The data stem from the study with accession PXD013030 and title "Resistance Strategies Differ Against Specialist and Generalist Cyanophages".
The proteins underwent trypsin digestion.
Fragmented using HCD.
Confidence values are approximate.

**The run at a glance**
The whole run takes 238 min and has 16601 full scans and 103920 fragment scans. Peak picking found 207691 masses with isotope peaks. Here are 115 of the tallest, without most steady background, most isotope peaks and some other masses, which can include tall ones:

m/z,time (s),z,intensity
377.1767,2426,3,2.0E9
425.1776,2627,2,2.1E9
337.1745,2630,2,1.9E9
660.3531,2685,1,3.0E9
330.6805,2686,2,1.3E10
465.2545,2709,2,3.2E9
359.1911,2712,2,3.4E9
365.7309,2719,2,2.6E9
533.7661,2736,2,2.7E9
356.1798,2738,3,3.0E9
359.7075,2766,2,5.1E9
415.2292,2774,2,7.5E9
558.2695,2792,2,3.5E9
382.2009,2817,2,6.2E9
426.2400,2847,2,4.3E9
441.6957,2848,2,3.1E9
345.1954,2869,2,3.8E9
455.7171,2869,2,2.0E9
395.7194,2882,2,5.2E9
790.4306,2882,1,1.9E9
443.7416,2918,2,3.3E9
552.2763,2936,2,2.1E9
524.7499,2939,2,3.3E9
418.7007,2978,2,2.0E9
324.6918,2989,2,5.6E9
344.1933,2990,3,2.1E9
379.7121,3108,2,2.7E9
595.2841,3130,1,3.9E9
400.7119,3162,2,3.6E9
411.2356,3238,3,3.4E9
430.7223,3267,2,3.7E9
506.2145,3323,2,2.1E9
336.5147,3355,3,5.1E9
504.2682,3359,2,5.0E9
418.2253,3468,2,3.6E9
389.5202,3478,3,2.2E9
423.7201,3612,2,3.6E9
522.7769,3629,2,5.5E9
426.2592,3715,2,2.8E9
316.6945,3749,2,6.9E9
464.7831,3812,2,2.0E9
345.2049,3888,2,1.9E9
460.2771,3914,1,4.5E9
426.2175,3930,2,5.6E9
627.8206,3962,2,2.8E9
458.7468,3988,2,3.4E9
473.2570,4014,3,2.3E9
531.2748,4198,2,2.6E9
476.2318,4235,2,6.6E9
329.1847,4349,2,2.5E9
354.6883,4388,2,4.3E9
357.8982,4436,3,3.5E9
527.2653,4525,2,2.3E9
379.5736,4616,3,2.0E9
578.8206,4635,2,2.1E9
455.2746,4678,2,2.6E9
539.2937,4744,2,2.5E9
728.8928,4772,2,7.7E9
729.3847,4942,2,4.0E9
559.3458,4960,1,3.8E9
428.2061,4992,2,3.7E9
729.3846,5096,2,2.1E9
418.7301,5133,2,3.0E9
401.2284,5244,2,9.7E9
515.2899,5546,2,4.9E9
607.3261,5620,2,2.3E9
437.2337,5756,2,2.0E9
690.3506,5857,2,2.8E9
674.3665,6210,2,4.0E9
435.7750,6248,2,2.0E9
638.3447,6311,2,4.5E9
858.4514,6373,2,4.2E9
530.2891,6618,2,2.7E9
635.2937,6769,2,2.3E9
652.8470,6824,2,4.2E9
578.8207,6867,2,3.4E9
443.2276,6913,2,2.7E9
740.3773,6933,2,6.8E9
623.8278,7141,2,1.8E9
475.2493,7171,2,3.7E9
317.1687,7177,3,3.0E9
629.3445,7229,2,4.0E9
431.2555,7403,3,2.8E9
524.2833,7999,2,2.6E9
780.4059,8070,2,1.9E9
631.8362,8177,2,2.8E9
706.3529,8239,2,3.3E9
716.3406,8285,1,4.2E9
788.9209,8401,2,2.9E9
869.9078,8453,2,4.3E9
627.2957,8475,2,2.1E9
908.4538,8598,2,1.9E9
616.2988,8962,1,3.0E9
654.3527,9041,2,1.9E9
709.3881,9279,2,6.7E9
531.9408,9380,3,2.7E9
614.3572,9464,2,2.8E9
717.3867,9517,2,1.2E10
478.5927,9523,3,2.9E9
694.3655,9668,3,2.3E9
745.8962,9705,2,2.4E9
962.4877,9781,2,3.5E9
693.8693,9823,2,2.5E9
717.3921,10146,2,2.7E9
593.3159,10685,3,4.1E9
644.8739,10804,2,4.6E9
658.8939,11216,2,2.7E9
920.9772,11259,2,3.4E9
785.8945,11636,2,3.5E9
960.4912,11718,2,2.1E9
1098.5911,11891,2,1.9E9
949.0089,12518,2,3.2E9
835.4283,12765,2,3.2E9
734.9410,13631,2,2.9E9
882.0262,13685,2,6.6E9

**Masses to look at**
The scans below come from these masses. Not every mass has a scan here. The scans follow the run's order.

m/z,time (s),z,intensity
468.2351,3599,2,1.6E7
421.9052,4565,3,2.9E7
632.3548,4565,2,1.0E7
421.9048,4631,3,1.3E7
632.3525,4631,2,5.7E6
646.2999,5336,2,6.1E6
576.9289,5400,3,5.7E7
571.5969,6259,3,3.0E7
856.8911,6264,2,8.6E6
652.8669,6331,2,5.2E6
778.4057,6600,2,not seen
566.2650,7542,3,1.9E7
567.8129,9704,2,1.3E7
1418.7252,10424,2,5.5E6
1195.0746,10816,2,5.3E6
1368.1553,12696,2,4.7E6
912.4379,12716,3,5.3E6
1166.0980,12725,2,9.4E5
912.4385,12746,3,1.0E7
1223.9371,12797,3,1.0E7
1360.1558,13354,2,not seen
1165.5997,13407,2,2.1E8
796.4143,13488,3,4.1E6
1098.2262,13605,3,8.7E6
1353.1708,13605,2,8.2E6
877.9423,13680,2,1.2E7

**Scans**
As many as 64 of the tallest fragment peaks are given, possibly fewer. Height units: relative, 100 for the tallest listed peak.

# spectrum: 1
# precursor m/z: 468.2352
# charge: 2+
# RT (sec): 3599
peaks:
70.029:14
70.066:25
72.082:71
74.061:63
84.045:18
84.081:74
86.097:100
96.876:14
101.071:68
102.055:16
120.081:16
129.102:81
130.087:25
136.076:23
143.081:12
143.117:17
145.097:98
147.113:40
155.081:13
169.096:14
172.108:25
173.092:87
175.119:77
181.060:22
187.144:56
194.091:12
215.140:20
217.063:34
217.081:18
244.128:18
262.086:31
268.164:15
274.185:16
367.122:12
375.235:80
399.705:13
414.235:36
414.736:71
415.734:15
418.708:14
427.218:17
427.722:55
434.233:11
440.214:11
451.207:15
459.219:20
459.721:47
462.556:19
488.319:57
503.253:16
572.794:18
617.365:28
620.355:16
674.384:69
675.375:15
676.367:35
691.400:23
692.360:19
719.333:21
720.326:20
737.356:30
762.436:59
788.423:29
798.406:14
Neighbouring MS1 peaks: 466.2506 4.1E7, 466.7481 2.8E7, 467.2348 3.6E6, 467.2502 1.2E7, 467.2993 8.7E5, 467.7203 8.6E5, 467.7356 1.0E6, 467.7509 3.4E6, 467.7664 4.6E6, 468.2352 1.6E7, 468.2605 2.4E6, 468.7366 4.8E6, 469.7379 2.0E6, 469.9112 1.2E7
Peptide: M(+15.99)NGEITVR
Probability: 99%
Ions assigned: imm. V (72.08), imm. T (74.06), imm. E-H2O (84.05), imm. L/I (86.10), imm. E (102.06), y1 (175.12), b2 (262.09), y2 (274.19), y3 (375.24), precursor-NH3(2+) (459.72), y4 (488.32), y5 (617.37), y6 (674.38), y7 (788.42)

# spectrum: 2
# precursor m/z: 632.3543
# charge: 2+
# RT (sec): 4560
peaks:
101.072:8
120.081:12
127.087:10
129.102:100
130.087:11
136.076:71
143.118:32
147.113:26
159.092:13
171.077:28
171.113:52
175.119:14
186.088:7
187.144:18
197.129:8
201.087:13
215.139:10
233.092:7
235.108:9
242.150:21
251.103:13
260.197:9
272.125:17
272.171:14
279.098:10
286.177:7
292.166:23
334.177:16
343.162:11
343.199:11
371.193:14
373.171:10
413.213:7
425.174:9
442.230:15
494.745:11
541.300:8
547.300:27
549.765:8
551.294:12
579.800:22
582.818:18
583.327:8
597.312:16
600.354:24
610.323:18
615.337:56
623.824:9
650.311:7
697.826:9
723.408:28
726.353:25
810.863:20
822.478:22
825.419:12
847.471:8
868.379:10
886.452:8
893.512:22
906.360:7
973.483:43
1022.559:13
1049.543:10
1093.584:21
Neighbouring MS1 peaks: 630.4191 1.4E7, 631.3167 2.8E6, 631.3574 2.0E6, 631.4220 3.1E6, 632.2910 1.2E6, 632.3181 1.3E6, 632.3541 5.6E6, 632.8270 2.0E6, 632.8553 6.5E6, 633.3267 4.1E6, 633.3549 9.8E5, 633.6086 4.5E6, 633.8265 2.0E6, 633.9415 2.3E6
Peptide: VAAEAVLSM(+15.99)TKK
Probability: 99%
Ions assigned: y1-H2O (129.10), y1-NH3 (130.09), a2 (143.12), y1 (147.11), b2 (171.11), b3 (242.15), internal AAE (272.13), internal AAEA (343.16), a4 (343.20), b4 (371.19), b5 (442.23), b6 (541.30), y10(2+) (547.30), y11(2+) (582.82), precursor-CH4SO(2+) (600.35), y5 (610.32), y6 (723.41), y7 (822.48), y8 (893.51), y9 (1022.56), y10 (1093.58)
Probably mixed in: YKSGVDPEELK (2+, m/z 632.83): y2 (260.20), b2 (292.17), y5 (615.34), b6 (650.31), y8 (886.45), y9 (973.48)

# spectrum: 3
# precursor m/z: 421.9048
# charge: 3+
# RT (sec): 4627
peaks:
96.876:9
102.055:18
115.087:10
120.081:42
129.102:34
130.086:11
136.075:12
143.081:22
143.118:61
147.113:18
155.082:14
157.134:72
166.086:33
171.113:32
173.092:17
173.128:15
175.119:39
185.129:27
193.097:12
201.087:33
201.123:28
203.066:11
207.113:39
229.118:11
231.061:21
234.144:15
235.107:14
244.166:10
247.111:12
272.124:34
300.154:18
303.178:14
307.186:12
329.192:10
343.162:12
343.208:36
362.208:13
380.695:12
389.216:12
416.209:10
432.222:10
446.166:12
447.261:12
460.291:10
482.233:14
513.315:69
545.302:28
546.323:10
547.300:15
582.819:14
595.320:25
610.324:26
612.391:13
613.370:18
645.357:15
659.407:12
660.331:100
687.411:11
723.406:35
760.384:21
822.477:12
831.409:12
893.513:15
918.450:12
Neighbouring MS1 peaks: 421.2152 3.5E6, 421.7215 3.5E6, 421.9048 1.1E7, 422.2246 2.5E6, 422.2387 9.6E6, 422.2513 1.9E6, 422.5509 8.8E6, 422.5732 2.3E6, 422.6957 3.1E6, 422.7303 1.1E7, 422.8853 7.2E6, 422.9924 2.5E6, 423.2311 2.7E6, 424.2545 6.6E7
The same neutral mass as scan 2, at another charge. Recurring here: scan 2's b2, y1, y5, y6, y7, y8, y10(2+) and y11(2+).
Peptide: VAAEAVLSM(+15.99)TKK
Probability: 99%
Ions assigned: imm. E (102.06), y1-H2O (129.10), y1-NH3 (130.09), a2 (143.12), y1 (147.11), b2 (171.11), y6(2+) (362.21), y8(2+) (447.26), y5-CH4SO (546.32), y10(2+) (547.30), y11(2+) (582.82), y5 (610.32), y6-CH4SO (659.41), y6 (723.41), y7 (822.48), y8 (893.51)

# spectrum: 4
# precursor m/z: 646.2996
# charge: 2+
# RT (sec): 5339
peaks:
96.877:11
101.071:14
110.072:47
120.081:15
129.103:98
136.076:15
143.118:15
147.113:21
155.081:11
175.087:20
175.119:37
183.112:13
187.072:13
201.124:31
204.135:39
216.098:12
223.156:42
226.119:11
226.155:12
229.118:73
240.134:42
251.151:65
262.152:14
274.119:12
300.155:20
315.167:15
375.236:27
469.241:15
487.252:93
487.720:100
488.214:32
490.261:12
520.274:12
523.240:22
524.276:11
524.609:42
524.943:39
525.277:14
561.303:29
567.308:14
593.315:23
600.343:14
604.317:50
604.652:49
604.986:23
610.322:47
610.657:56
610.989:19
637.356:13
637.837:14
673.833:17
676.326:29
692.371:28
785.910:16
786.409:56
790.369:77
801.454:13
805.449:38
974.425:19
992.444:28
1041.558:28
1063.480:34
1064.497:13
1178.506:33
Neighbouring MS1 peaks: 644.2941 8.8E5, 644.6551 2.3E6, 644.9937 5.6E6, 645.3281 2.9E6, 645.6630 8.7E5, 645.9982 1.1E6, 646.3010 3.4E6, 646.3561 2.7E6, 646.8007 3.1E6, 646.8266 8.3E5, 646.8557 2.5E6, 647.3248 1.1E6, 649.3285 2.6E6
Peptide: IDAW(+15.99)NDADLSR
Probability: 90%
Ions assigned: y1 (175.12), a2 (201.12), b2 (229.12), y2 (262.15), b3 (300.16), y3 (375.24), y8-H2O(2+) (487.72), y8-NH3(2+) (488.21), y4 (490.26), y9-H2O(2+) (523.24), y5 (561.30), y6 (676.33), y7 (790.37), y8-H2O (974.43), y8 (992.44), y9 (1063.48), y10 (1178.51)

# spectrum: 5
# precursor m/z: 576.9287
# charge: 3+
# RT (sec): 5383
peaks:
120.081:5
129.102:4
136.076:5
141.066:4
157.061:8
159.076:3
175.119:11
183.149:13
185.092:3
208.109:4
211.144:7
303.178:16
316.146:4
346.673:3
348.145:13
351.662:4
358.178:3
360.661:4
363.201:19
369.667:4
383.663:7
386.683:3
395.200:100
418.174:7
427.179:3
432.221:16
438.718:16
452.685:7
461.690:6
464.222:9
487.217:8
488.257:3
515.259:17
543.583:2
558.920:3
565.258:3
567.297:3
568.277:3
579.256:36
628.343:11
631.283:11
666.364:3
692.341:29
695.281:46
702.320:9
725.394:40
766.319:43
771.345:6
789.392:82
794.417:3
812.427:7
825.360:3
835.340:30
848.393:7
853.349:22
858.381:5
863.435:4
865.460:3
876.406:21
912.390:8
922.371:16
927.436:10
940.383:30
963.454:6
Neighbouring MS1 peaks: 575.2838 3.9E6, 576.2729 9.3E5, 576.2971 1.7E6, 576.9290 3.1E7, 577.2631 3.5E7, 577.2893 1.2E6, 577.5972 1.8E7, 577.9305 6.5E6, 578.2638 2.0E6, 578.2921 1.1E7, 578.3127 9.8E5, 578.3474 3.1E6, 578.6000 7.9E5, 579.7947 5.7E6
Peptide: M(+15.99)RFEDASSPLM(+15.99)EQR
Probability: 99%
Ions assigned: imm. F (120.08), internal AS-H2O (141.07), internal AS (159.08), y1 (175.12), internal PL-CO (183.15), internal SP (185.09), internal PL (211.14), y2 (303.18), y5(2+) (346.67), b5(2+) (348.15), internal PLM(+15.99) (358.18), y6-CH4SO(2+) (363.20), b6(2+) (383.66), y6-NH3(2+) (386.68), y6(2+) (395.20), b7-H2O(2+) (418.17), b7(2+) (427.18), y3 (432.22), y7(2+) (438.72), b8-H2O(2+) (461.69), y4-CH4SO (515.26), y4 (579.26), y5-CH4SO (628.34), b5-CH4SO (631.28), y5 (692.34), b5 (695.28), b6-CH4SO (702.32), y6-CH4SO (725.39), b6 (766.32), y6 (789.39), y7-CH4SO (812.43), a7 (825.36), b7-H2O (835.34), b7 (853.35), a8 (912.39), b8-H2O (922.37), b8 (940.38), y8 (963.45)

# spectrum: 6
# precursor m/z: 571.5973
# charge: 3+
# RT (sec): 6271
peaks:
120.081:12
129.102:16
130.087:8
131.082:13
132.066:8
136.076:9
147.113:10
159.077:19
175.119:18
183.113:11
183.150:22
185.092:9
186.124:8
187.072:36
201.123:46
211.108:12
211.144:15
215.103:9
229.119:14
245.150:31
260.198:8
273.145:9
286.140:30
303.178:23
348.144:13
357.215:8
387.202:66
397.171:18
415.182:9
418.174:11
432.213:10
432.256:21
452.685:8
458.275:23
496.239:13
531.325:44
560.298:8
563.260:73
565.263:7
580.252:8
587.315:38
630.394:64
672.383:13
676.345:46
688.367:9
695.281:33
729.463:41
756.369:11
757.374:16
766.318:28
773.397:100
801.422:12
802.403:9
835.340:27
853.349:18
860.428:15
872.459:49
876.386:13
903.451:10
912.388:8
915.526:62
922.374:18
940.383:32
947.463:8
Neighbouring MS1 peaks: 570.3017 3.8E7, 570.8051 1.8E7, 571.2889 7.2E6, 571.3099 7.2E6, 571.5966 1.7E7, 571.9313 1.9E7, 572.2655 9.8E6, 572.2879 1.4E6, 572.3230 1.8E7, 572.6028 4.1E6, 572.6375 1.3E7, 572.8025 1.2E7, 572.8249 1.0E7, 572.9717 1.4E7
Compared with scan 5, the neutral mass is about 15.99 Da lighter. The peaks in common include that scan's b5, b5(2+), b6, b7, b8, y1 and y2. Shifted by that mass, divided by the ion's charge: that scan's y4 to 563.26, y5 to 676.35, y6 to 773.40, y6(2+) to 387.20, y8 to 947.46.
Peptide: M(+15.99)RFEDASSPLMEQR
Probability: 99%
Ions assigned: imm. F (120.08), internal AS-CO (131.08), internal AS (159.08), y1 (175.12), internal PL-CO (183.15), internal SP (185.09), internal DA (187.07), internal PL (211.14), y2 (303.18), b5(2+) (348.14), y6(2+) (387.20), b7-H2O(2+) (418.17), y4 (563.26), b4 (580.25), y5 (676.35), b5 (695.28), y6-NH3 (756.37), b6 (766.32), y6 (773.40), b7-H2O (835.34), b7 (853.35), y7 (860.43), b8-CH4SO (876.39), a8 (912.39), b8-H2O (922.37), b8 (940.38), y8 (947.46)

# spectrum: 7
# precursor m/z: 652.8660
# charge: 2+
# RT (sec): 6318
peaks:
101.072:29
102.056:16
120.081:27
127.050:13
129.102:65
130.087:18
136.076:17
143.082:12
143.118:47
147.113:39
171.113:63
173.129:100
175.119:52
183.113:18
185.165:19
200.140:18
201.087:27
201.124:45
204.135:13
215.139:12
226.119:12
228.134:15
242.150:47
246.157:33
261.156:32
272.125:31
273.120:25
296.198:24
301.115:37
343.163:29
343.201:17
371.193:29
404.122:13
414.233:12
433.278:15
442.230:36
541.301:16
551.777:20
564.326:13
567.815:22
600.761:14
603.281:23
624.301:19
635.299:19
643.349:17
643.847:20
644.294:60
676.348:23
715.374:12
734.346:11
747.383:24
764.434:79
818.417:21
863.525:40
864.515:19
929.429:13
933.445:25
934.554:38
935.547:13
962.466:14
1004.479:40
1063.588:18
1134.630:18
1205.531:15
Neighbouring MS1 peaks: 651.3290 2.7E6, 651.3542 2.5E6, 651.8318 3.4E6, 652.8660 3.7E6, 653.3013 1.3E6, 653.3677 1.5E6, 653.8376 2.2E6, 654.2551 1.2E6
Relative to scan 2, this peptide measures about 41.02 Da heavier. Shared peaks include that scan's b2, b3, b4, b5, b6 and y1. Shifted by that mass, divided by the ion's charge: that scan's y6 to 764.43, y8 to 934.55, y9 to 1063.59, y10 to 1134.63, y10(2+) to 567.82.
Peptide: VAAEAVLSMTK(+57.02)K
Probability: 70%
Ions assigned: imm. E (102.06), y1-H2O (129.10), y1-NH3 (130.09), a2 (143.12), y1 (147.11), b2 (171.11), b3 (242.15), internal AAE (272.13), internal AAEA (343.16), a4 (343.20), b4 (371.19), a5 (414.23), y3 (433.28), b5 (442.23), b6 (541.30), y4 (564.33), y10(2+) (567.82), y6 (764.43), y8 (934.55), y9 (1063.59), y10 (1134.63)

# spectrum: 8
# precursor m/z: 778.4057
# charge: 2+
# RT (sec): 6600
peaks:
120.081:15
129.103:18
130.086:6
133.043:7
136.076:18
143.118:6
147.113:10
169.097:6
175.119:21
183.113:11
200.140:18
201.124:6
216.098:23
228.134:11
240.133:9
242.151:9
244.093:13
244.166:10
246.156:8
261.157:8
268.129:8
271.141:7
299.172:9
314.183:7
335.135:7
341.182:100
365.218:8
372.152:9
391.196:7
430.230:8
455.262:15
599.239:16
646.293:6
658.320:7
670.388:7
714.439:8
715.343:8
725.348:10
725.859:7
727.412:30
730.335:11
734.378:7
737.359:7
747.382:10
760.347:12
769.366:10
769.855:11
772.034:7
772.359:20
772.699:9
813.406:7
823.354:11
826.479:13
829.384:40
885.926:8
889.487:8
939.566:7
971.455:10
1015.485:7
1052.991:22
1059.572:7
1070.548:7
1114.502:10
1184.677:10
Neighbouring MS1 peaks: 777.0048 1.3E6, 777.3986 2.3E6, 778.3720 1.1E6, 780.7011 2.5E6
Peptide: (+57.02)-DAQSSALVGPNVVNK
Probability: 70%
Runners-up: D(+57.02)AQSSALVGPNVVNK [5%]
Ions assigned under the best match: y1-H2O (129.10), y1-NH3 (130.09), y1 (147.11), a2 (216.10), b2 (244.09), y2 (261.16), b3 (372.15), b6-H2O (599.24), y6 (670.39), y7 (727.41), b7 (730.34), y8 (826.48), y9 (939.57)

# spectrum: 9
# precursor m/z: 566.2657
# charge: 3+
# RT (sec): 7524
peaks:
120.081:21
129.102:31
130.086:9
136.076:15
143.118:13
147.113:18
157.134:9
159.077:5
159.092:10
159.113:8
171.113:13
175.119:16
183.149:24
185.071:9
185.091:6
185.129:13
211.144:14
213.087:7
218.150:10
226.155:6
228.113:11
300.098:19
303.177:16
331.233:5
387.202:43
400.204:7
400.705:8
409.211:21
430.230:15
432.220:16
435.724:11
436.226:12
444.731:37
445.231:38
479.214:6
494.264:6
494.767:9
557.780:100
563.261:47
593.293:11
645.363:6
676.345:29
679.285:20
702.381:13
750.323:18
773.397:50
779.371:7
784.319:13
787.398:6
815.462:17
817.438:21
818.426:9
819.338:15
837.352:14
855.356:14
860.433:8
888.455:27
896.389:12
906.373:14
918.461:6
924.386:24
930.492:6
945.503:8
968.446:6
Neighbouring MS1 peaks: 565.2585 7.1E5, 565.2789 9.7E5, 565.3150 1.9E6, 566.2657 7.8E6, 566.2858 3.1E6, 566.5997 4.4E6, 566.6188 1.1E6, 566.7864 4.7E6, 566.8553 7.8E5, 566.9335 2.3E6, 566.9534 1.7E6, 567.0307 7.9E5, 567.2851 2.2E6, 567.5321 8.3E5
Relative to scan 6, this peptide measures about 15.99 Da lighter. Recurring here: that scan's y1, y2, y4, y5, y6, y6(2+) and y7. Shifted by that mass: scan 6's b5 to 679.29, b6 to 750.32, b7 to 837.35, b8 to 924.39.
Peptide: MRFEDASSPLMEQR
Probability: 99%
Ions assigned: imm. F (120.08), y1 (175.12), y2 (303.18), y6(2+) (387.20), y3 (432.22), y4 (563.26), y5 (676.35), b5 (679.29), b6 (750.32), y6 (773.40), b7-H2O (819.34), b7 (837.35), y7 (860.43), a8 (896.39), b8-H2O (906.37), b8 (924.39)

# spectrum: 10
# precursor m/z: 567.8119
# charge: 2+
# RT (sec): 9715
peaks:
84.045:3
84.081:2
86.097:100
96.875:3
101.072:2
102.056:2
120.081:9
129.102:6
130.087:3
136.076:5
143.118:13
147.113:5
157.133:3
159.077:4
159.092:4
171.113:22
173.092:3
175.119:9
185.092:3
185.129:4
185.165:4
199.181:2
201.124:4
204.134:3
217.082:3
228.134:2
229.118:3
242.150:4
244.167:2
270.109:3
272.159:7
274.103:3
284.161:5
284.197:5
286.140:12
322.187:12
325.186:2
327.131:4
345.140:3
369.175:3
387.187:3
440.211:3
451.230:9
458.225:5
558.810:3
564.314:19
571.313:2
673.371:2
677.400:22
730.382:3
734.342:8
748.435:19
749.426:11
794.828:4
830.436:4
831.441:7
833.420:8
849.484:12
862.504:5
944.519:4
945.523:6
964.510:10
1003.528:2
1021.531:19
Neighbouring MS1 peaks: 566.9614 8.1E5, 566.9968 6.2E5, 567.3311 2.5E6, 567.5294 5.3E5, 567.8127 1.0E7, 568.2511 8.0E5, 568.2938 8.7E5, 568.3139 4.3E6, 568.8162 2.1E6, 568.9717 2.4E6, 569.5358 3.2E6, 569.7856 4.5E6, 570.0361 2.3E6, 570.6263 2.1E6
Peptide: LGDTALLEFR
Probability: 99%
Ions assigned: imm. E-H2O (84.05), imm. L/I (86.10), imm. E (102.06), imm. F (120.08), a2 (143.12), internal AL-CO (157.13), b2 (171.11), internal TA (173.09), y1 (175.12), internal AL (185.13), internal DT (217.08), internal GDT (274.10), b3 (286.14), y2 (322.19), internal GDTA (345.14), b4-H2O (369.18), b4 (387.19), b5-H2O (440.21), y3 (451.23), b5 (458.23), precursor-H2O(2+) (558.81), y4 (564.31), b6 (571.31), y5 (677.40), y6 (748.44), y7 (849.48), y8 (964.51), y9-H2O (1003.53), y9 (1021.53)

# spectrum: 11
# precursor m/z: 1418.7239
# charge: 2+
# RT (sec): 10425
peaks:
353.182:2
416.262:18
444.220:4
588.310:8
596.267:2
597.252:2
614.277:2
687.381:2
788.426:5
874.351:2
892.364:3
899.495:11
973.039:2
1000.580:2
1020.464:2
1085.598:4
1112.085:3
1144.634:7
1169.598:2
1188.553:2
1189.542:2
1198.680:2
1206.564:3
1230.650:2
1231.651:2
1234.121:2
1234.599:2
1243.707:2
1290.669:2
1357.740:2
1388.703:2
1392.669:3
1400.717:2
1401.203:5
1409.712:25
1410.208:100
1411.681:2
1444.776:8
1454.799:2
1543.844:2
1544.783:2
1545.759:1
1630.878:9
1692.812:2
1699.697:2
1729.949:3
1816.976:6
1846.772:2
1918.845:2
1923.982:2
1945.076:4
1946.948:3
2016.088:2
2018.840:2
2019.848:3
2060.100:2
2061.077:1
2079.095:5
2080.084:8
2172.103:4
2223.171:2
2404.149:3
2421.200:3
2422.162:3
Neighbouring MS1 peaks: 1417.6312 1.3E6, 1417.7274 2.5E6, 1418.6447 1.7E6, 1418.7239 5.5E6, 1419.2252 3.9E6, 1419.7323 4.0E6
Peptide: QQIEDYDKSVSVSNVGSVLTVGDGIAR
Probability: 99%
Ions assigned: b3-NH3 (353.18), y4 (416.26), y6 (588.31), b5-H2O (596.27), b5-NH3 (597.25), b5 (614.28), y7 (687.38), y8 (788.43), b7-H2O (874.35), b7 (892.36), y20(2+) (973.04), y10 (1000.58), b8 (1020.46), y22(2+) (1112.09), y12 (1144.63), y23(2+) (1169.60), b10-H2O (1188.55), b10-NH3 (1189.54), b10 (1206.56), y24(2+) (1234.12), y13 (1243.71), y25(2+) (1290.67), y14 (1357.74), b12 (1392.67), precursor-H2O(2+) (1409.71), precursor-NH3(2+) (1410.21), y15 (1444.78), y16 (1543.84), y17 (1630.88), b15 (1692.81), y18 (1729.95), y19 (1816.98), y20 (1945.08), y21 (2060.10), y22 (2223.17), b23-NH3 (2404.15), b23 (2421.20)

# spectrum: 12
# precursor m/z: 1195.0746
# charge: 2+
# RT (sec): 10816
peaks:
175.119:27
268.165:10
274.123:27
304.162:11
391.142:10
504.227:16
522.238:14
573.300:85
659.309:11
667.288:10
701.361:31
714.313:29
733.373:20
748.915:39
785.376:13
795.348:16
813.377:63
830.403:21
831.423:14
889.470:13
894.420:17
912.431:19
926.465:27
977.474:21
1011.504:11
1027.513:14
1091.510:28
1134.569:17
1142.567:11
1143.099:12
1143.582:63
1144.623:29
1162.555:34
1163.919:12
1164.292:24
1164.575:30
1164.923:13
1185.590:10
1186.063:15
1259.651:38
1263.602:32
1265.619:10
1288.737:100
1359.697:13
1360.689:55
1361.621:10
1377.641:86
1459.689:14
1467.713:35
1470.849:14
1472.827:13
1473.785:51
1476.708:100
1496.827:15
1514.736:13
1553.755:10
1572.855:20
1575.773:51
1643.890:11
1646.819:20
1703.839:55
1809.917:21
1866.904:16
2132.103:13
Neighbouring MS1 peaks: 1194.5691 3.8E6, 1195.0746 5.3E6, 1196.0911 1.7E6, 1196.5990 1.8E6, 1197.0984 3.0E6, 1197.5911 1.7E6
Peptide: LC(+57.02)FTYGAVVNTANFEQPTAER with an M+1 precursor
Probability: 99%
Ions assigned: y1 (175.12), b2 (274.12), y2 (304.16), b4-H2O (504.23), b4 (522.24), y5 (573.30), b5-H2O (667.29), y6 (701.36), b7-H2O (795.35), y7-NH3 (813.38), y7 (830.40), b8-H2O (894.42), b8 (912.43), y8 (977.47), b9 (1011.50), y9 (1091.51), y10 (1162.56), precursor-NH3(2+) (1186.06), y11 (1263.60), y12 (1377.64), y13-NH3 (1459.69), y13 (1476.71), y14 (1575.77), y15 (1646.82), y16 (1703.84), y17 (1866.90)

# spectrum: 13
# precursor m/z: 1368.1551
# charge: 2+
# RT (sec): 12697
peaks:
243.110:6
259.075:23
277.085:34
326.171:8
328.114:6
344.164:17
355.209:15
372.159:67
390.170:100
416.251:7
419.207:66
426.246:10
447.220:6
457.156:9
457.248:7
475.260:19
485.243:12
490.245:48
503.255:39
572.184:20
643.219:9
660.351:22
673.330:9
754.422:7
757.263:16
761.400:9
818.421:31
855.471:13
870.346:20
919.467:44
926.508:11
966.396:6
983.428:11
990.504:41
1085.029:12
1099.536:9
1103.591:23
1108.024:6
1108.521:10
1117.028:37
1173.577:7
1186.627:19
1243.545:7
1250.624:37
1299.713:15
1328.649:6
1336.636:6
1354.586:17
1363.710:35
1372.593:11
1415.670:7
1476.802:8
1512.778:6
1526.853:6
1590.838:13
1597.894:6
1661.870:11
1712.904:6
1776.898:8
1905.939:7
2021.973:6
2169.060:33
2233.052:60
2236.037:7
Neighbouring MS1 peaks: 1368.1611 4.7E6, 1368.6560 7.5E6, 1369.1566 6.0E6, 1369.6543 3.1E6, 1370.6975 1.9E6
Peptide: EM(+15.99)LLPDDEDANIIMLATGTGIAPM(+31.99)R
Probability: 20%
Runners-up: EM(+15.99)LLPDDEDANIIM(+31.99)LATGTGIAPMR [20%]
Ions assigned under the best match: b2-H2O (259.08), b2 (277.09), b3-CH4SO (326.17), internal PDD (328.11), b3-H2O (372.16), b3 (390.17), internal PDDE (457.16), a4 (475.26), b4-H2O (485.24), b4 (503.26), internal PDDED (572.18), internal PDDEDA (643.22), y21-H2O(2+) (1108.02), y21-NH3(2+) (1108.52), y21(2+) (1117.03), y22(2+) (1173.58), y12 (1250.62), b12-H2O (1354.59), y13 (1363.71), b12 (1372.59), y14 (1476.80), y15 (1590.84), y16 (1661.87), y17 (1776.90), y18 (1905.94), y21 (2233.05)

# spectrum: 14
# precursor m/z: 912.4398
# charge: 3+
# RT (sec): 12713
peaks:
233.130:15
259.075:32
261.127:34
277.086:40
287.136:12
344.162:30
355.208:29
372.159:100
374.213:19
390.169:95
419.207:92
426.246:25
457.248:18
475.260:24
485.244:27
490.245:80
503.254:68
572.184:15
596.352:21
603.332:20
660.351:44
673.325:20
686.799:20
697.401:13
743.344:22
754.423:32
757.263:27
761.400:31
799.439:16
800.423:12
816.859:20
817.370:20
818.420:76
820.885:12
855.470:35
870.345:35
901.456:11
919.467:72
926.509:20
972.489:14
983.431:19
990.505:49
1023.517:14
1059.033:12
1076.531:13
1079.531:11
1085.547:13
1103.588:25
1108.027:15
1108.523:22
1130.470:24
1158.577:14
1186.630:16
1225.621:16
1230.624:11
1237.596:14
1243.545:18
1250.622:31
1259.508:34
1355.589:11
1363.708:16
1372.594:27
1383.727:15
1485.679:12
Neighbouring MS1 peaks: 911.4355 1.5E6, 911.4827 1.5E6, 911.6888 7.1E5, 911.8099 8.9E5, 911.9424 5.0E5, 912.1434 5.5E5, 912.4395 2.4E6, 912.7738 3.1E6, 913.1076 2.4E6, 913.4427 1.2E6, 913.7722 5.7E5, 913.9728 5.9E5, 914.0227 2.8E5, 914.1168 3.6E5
Peptide: EM(+15.99)LLPDDEDANIIM(+31.99)LATGTGIAPMR
Probability: 20%
Runners-up: EM(+15.99)LLPDDEDANIIMLATGTGIAPM(+31.99)R [15%]
Ions assigned under the best match: b2-H2O (259.08), b2 (277.09), b3-H2O (372.16), internal M(+15.99)LL (374.21), b3 (390.17), a4 (475.26), b4-H2O (485.24), b4 (503.25), internal PDDED (572.18), y21-H2O(2+) (1108.03), y21-NH3(2+) (1108.52), y12 (1250.62), b11 (1259.51), y13 (1363.71), b12 (1372.59), b13 (1485.68)

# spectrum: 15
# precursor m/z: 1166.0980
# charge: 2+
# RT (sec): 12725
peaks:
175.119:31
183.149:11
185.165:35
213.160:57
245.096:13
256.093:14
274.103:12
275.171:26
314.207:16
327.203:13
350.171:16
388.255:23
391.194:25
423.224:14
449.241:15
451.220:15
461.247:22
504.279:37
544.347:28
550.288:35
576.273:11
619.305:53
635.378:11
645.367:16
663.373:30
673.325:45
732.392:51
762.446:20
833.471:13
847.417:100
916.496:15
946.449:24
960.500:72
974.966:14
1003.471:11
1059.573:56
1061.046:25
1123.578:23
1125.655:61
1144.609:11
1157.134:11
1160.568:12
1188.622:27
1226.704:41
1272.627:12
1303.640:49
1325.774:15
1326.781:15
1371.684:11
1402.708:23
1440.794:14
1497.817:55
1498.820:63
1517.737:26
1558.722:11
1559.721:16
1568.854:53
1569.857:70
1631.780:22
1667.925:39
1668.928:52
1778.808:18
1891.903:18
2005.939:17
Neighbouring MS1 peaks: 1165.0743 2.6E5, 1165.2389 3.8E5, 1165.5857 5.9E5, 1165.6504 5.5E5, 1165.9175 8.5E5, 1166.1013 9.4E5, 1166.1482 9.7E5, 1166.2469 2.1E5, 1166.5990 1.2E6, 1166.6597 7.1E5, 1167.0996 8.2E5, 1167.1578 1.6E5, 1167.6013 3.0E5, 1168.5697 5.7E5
Peptide: IVLGGPYNDVDEVLN(+0.98)LDLSER
Probability: 99%
Ions assigned: y1 (175.12), a2 (185.17), b2 (213.16), internal VLGG (327.20), y3 (391.19), y4 (504.28), y5 (619.31), y6 (732.39), y7 (847.42), y16(2+) (946.45), y8 (960.50), y17(2+) (974.97), y18(2+) (1003.47), y9 (1059.57), y10 (1188.62), y11 (1303.64), b13 (1371.68), y12 (1402.71), y13 (1517.74), y14 (1631.78), y16 (1891.90), y18 (2005.94)

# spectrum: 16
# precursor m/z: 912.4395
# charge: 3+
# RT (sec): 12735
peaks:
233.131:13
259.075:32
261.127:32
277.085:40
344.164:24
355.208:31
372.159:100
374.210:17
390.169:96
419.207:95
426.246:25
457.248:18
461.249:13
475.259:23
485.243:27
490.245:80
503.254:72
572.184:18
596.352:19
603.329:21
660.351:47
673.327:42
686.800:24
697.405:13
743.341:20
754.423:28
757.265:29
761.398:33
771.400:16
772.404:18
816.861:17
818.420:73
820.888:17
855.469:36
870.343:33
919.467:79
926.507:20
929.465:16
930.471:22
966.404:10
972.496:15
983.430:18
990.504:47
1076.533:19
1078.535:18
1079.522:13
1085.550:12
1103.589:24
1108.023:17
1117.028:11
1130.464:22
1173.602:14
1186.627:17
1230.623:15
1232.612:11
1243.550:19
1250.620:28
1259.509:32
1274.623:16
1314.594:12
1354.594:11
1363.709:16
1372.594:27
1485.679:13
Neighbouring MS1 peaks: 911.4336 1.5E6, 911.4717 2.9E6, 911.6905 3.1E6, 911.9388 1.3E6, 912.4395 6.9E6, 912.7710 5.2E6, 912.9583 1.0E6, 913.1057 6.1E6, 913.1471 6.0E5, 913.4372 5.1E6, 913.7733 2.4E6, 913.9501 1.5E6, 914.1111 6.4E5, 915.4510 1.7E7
Peptide: EM(+15.99)LLPDDEDANIIMLATGTGIAPM(+31.99)R
Probability: 20%
Runners-up: EM(+15.99)LLPDDEDANIIM(+31.99)LATGTGIAPMR [15%]
Ions assigned under the best match: b2-H2O (259.08), b2 (277.09), b3-H2O (372.16), internal M(+15.99)LL (374.21), b3 (390.17), a4 (475.26), b4-H2O (485.24), b4 (503.25), internal PDDED (572.18), y21-H2O(2+) (1108.02), y21(2+) (1117.03), y12-H2O (1232.61), y12 (1250.62), b11 (1259.51), b12-H2O (1354.59), y13 (1363.71), b12 (1372.59), b13 (1485.68)

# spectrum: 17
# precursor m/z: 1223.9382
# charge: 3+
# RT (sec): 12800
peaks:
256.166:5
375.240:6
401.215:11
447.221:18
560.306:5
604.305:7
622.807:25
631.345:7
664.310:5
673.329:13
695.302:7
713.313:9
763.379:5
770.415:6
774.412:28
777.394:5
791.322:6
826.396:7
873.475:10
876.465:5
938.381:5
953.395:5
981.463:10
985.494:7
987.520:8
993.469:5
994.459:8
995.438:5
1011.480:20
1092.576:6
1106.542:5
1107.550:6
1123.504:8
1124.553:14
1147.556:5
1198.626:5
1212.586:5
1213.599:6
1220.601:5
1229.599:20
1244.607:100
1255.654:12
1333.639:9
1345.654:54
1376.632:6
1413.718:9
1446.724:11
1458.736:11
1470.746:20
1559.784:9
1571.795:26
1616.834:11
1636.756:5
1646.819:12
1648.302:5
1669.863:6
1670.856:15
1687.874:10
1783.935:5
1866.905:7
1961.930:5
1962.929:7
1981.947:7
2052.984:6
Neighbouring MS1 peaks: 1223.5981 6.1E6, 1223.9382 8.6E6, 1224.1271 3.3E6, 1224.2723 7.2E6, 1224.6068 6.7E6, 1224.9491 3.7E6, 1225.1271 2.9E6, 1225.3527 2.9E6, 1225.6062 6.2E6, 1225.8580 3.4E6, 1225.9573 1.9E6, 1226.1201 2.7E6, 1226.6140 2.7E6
Peptide: AVGFGDEDFGKPILGIAN(+0.98)GYSTITPC(+57.02)NVGLNDLSR with an M+1 precursor
Probability: 85%
Ions assigned: y3 (375.24), y5 (604.31), y11(2+) (622.81), y12(2+) (673.33), y7 (774.41), b8 (791.32), y8 (873.48), b9 (938.38), y9 (987.52), b11 (1123.50), y10 (1147.56), y11 (1244.61), b13 (1333.64), y12 (1345.65), b14 (1446.72), y13 (1458.74), y14 (1559.78), b16 (1616.83), y15 (1646.82), b17-H2O (1669.86), b17-NH3 (1670.86), b17 (1687.87), y17 (1866.91), y18 (1981.95), y19 (2052.98)

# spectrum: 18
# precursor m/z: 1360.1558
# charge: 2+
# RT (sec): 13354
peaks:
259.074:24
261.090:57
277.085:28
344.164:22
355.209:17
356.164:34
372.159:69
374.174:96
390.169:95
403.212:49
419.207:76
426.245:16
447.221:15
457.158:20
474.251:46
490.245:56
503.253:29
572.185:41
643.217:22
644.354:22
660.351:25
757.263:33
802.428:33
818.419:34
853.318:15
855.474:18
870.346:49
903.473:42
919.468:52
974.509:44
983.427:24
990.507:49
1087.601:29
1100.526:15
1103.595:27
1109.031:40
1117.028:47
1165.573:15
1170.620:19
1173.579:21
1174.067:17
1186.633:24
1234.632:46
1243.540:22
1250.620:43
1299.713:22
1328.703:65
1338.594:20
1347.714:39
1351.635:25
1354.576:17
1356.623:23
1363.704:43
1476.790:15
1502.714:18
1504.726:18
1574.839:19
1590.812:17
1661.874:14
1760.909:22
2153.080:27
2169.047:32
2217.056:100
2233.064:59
Peptide: EM(+15.99)LLPDDEDANIIMLATGTGIAPM(+15.99)R
Probability: 65%
Runners-up: EM(+15.99)LLPDDEDANIIM(+15.99)LATGTGIAPMR [35%]
Ions assigned under the best match: b2-H2O (259.07), b2 (277.09), y3-CH4SO (355.21), b3-H2O (372.16), b3 (390.17), y3 (419.21), y4-CH4SO (426.25), internal PDDE (457.16), y4 (490.25), b4 (503.25), internal PDDED (572.19), internal PDDEDA (643.22), y6 (660.35), y8 (818.42), y9-CH4SO (855.47), y9 (919.47), y10 (990.51), y21-NH3(2+) (1100.53), y11 (1103.60), y21(2+) (1109.03), y22(2+) (1165.57), y12 (1234.63), y13 (1347.71), precursor-NH3(2+) (1351.64), b12-H2O (1354.58), y15 (1574.84), y17 (1760.91), y21 (2217.06)

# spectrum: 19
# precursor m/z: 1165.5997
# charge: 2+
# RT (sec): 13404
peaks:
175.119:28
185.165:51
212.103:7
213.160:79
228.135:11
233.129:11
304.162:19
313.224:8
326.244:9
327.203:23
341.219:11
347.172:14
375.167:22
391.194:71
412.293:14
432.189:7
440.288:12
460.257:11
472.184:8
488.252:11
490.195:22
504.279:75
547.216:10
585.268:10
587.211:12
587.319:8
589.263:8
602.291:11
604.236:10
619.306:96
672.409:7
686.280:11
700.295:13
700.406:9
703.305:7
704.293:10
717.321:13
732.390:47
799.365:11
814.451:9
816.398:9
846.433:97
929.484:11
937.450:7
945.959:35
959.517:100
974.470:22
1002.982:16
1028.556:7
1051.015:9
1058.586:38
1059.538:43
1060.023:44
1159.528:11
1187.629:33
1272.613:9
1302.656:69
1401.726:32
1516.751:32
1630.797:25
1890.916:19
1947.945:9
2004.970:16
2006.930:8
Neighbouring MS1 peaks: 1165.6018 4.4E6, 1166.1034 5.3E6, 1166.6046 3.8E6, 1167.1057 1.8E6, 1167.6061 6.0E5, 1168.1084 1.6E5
Compared with scan 15, this peptide measures about 1.00 Da lighter. Shared peaks include scan 15's b2, y1, y3, y4, y5 and y6. Shifted by that mass: scan 15's y7 to 846.43, y8 to 959.52, y9 to 1058.59, y10 to 1187.63, y11 to 1302.66.
Peptide: IVLGGPYNDVDEVLNLDLSER
Probability: 99%
Ions assigned: y1 (175.12), a2 (185.17), internal GGP (212.10), b2 (213.16), internal LN (228.14), y2 (304.16), b3 (326.24), internal VLN (327.20), internal LNL (341.22), internal PYN (375.17), y3 (391.19), a5 (412.29), internal GPYN (432.19), b5 (440.29), internal PYND (490.20), y4 (504.28), internal PYNDV (589.26), y5 (619.31), a7 (672.41), b7 (700.41), internal PYNDVD (704.29), y6 (732.39), b8 (814.45), y7 (846.43), y16-NH3(2+) (937.45), y16(2+) (945.96), y8 (959.52), y17(2+) (974.47), y18(2+) (1002.98), y19-NH3(2+) (1051.02), y9 (1058.59), y10 (1187.63), b12 (1272.61), y11 (1302.66), y12 (1401.73), y13 (1516.75), y14 (1630.80), y16 (1890.92), y17 (1947.95), y18 (2004.97)

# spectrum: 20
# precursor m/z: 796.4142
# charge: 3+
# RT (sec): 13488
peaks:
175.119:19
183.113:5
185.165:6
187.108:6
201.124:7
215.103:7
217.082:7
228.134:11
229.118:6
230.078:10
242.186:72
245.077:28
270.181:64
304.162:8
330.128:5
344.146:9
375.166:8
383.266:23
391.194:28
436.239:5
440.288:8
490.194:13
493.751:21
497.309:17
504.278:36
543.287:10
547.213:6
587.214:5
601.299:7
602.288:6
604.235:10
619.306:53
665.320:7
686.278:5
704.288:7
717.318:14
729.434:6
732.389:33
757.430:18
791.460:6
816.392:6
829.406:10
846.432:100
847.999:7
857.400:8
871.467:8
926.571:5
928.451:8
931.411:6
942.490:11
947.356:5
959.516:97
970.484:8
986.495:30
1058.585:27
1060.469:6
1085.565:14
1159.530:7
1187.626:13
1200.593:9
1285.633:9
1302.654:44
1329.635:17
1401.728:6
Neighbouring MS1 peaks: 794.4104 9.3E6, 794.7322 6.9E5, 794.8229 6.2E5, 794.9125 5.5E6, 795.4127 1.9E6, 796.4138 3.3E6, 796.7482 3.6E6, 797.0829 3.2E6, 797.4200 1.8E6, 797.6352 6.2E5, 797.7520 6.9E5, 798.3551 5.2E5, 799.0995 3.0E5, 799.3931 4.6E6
Peptide: none found

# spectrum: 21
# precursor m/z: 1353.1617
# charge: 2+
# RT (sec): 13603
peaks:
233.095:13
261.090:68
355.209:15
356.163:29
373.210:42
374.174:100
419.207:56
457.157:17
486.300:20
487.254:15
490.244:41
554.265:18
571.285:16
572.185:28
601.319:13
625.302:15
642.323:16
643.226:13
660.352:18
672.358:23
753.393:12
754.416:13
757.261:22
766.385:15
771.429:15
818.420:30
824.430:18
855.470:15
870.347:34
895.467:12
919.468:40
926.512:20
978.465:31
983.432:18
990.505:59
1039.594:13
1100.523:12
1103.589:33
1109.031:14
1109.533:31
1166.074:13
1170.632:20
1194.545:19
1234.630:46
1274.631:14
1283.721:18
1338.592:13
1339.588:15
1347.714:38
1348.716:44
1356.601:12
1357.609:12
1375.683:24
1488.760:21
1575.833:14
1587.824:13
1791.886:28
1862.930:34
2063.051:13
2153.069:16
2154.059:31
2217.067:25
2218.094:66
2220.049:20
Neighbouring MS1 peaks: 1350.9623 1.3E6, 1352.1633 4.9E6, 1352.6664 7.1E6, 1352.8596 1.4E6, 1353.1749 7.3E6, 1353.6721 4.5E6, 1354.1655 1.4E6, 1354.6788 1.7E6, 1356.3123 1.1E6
Peptide: EMLLPDDEDANIIMLATGTGIAPM(+15.99)R with an M+2 precursor
Probability: 95%
Ions assigned: a2 (233.10), b2 (261.09), y3-CH4SO (355.21), b3-H2O (356.16), b3 (374.17), y3 (419.21), internal PDDE (457.16), b4 (487.25), y4 (490.24), internal PDDED (572.19), y6 (660.35), y8-CH4SO (754.42), y8 (818.42), y9-CH4SO (855.47), y9 (919.47), y10-CH4SO (926.51), y10 (990.51), y11-CH4SO (1039.59), y21-NH3(2+) (1100.52), y11 (1103.59), y21(2+) (1109.03), y21(2+) iso1 (1109.53), y12-CH4SO (1170.63), y12 (1234.63), y13-CH4SO (1283.72), b12-H2O (1338.59), b12-H2O iso1 (1339.59), y13 (1347.71), y13 iso1 (1348.72), b12 (1356.60), b12 iso1 (1357.61), y21-CH4SO (2153.07), y21-CH4SO iso1 (2154.06), y21 (2217.07)

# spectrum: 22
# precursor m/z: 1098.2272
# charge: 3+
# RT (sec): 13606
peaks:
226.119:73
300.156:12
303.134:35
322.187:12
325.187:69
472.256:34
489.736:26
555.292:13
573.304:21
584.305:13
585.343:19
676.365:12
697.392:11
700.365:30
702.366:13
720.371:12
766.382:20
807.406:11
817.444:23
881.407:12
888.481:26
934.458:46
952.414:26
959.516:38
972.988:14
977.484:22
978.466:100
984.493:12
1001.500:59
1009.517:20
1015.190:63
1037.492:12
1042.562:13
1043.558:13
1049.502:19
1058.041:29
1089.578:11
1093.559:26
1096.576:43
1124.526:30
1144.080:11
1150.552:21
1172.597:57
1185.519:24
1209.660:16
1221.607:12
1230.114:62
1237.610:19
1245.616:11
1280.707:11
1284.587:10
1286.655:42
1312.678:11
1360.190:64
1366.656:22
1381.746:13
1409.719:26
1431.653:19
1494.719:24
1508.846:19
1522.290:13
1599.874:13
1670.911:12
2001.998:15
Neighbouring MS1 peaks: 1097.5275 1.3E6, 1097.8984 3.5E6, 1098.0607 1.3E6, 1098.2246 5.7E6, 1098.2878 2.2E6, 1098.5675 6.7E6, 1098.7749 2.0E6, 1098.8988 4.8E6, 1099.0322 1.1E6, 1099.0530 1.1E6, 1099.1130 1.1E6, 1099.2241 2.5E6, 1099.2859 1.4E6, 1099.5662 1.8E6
Peptide: TFPQVFIDGTAIGGYDDLTALHAAGELETLR with an M+1 precursor
Probability: 99%
Ions assigned: internal PQ (226.12), internal GEL (300.16), internal ALH (322.19), internal PQV (325.19), internal FPQV (472.26), b5-H2O (555.29), b5 (573.30), internal PQVFI (585.34), internal PQVFID (700.37), b6-H2O (702.37), b6 (720.37), y7 (817.44), y8 (888.48), y9 (959.52), y18(2+) (972.99), y19(2+) (1001.50), y29(3+) (1015.19), y20(2+) (1058.04), y21(2+) (1093.56), y10 (1096.58), y22(2+) (1144.08), y23(2+) (1172.60), y11 (1209.66), y24-NH3(2+) (1221.61), y24(2+) (1230.11), y12 (1280.71), y25(2+) (1286.66), y26(2+) (1360.19), y13 (1381.75), y27(2+) (1409.72), y29(2+) (1522.29), y19 (2002.00)

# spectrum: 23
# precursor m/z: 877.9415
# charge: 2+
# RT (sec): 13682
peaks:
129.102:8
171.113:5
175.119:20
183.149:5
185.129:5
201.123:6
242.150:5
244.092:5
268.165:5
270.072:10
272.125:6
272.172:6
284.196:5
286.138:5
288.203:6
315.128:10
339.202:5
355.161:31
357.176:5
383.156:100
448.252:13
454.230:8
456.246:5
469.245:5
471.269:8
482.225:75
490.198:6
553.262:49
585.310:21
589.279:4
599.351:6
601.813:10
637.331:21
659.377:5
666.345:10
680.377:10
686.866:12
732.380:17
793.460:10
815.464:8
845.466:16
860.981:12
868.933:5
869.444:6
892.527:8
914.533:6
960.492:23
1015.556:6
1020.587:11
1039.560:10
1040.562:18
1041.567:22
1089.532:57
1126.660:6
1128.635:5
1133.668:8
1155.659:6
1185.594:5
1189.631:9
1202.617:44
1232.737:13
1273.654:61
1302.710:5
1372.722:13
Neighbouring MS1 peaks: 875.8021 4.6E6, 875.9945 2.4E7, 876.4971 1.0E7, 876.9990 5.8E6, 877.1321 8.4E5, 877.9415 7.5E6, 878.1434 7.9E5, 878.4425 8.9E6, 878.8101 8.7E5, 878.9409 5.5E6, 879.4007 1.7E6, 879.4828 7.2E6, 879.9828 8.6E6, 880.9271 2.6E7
Peptide: DN(-17.03)GLVAIEDLFHTTAR
Probability: 70%
Ions assigned: internal GL (171.11), y1 (175.12), internal AI (185.13), b3 (270.07), internal LVA (284.20), a4 (355.16), b4 (383.16), y4 (448.25), a5 (454.23), b5 (482.23), b6 (553.26), y5 (585.31), y10(2+) (601.81), y11(2+) (637.33), b7 (666.35), y12(2+) (686.87), y6 (732.38), y7 (845.47), precursor-H2O(2+) (868.93), y8 (960.49), y9 (1089.53), y10-NH3 (1185.59), y10 (1202.62), y11 (1273.65), y12 (1372.72)

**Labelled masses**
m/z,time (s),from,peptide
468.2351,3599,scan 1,M(+15.99)NGEITVR
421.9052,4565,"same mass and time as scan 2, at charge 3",VAAEAVLSM(+15.99)TKK
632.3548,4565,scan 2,VAAEAVLSM(+15.99)TKK
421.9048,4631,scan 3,VAAEAVLSM(+15.99)TKK
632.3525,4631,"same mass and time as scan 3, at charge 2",VAAEAVLSM(+15.99)TKK
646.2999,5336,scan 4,IDAW(+15.99)NDADLSR
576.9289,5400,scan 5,M(+15.99)RFEDASSPLM(+15.99)EQR
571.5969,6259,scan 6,M(+15.99)RFEDASSPLMEQR
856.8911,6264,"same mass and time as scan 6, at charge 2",M(+15.99)RFEDASSPLMEQR
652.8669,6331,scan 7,VAAEAVLSMTK(+57.02)K (uncertain)
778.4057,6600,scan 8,(+57.02)-DAQSSALVGPNVVNK (uncertain)
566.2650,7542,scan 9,MRFEDASSPLMEQR
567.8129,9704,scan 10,LGDTALLEFR
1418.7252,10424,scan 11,QQIEDYDKSVSVSNVGSVLTVGDGIAR
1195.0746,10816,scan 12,LC(+57.02)FTYGAVVNTANFEQPTAER with an M+1 precursor
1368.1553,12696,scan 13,EM(+15.99)LLPDDEDANIIMLATGTGIAPM(+31.99)R (only a guess)
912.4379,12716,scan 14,EM(+15.99)LLPDDEDANIIM(+31.99)LATGTGIAPMR (only a guess)
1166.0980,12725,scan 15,IVLGGPYNDVDEVLN(+0.98)LDLSER
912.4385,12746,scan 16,EM(+15.99)LLPDDEDANIIMLATGTGIAPM(+31.99)R (only a guess)
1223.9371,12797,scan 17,AVGFGDEDFGKPILGIAN(+0.98)GYSTITPC(+57.02)NVGLNDLSR with an M+1 precursor
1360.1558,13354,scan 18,EM(+15.99)LLPDDEDANIIMLATGTGIAPM(+15.99)R (site uncertain)
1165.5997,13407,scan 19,IVLGGPYNDVDEVLNLDLSER
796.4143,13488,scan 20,unknown
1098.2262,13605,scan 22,TFPQVFIDGTAIGGYDDLTALHAAGELETLR with an M+1 precursor
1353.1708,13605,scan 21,EMLLPDDEDANIIMLATGTGIAPM(+15.99)R with an M+2 precursor
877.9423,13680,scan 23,DN(-17.03)GLVAIEDLFHTTAR (uncertain)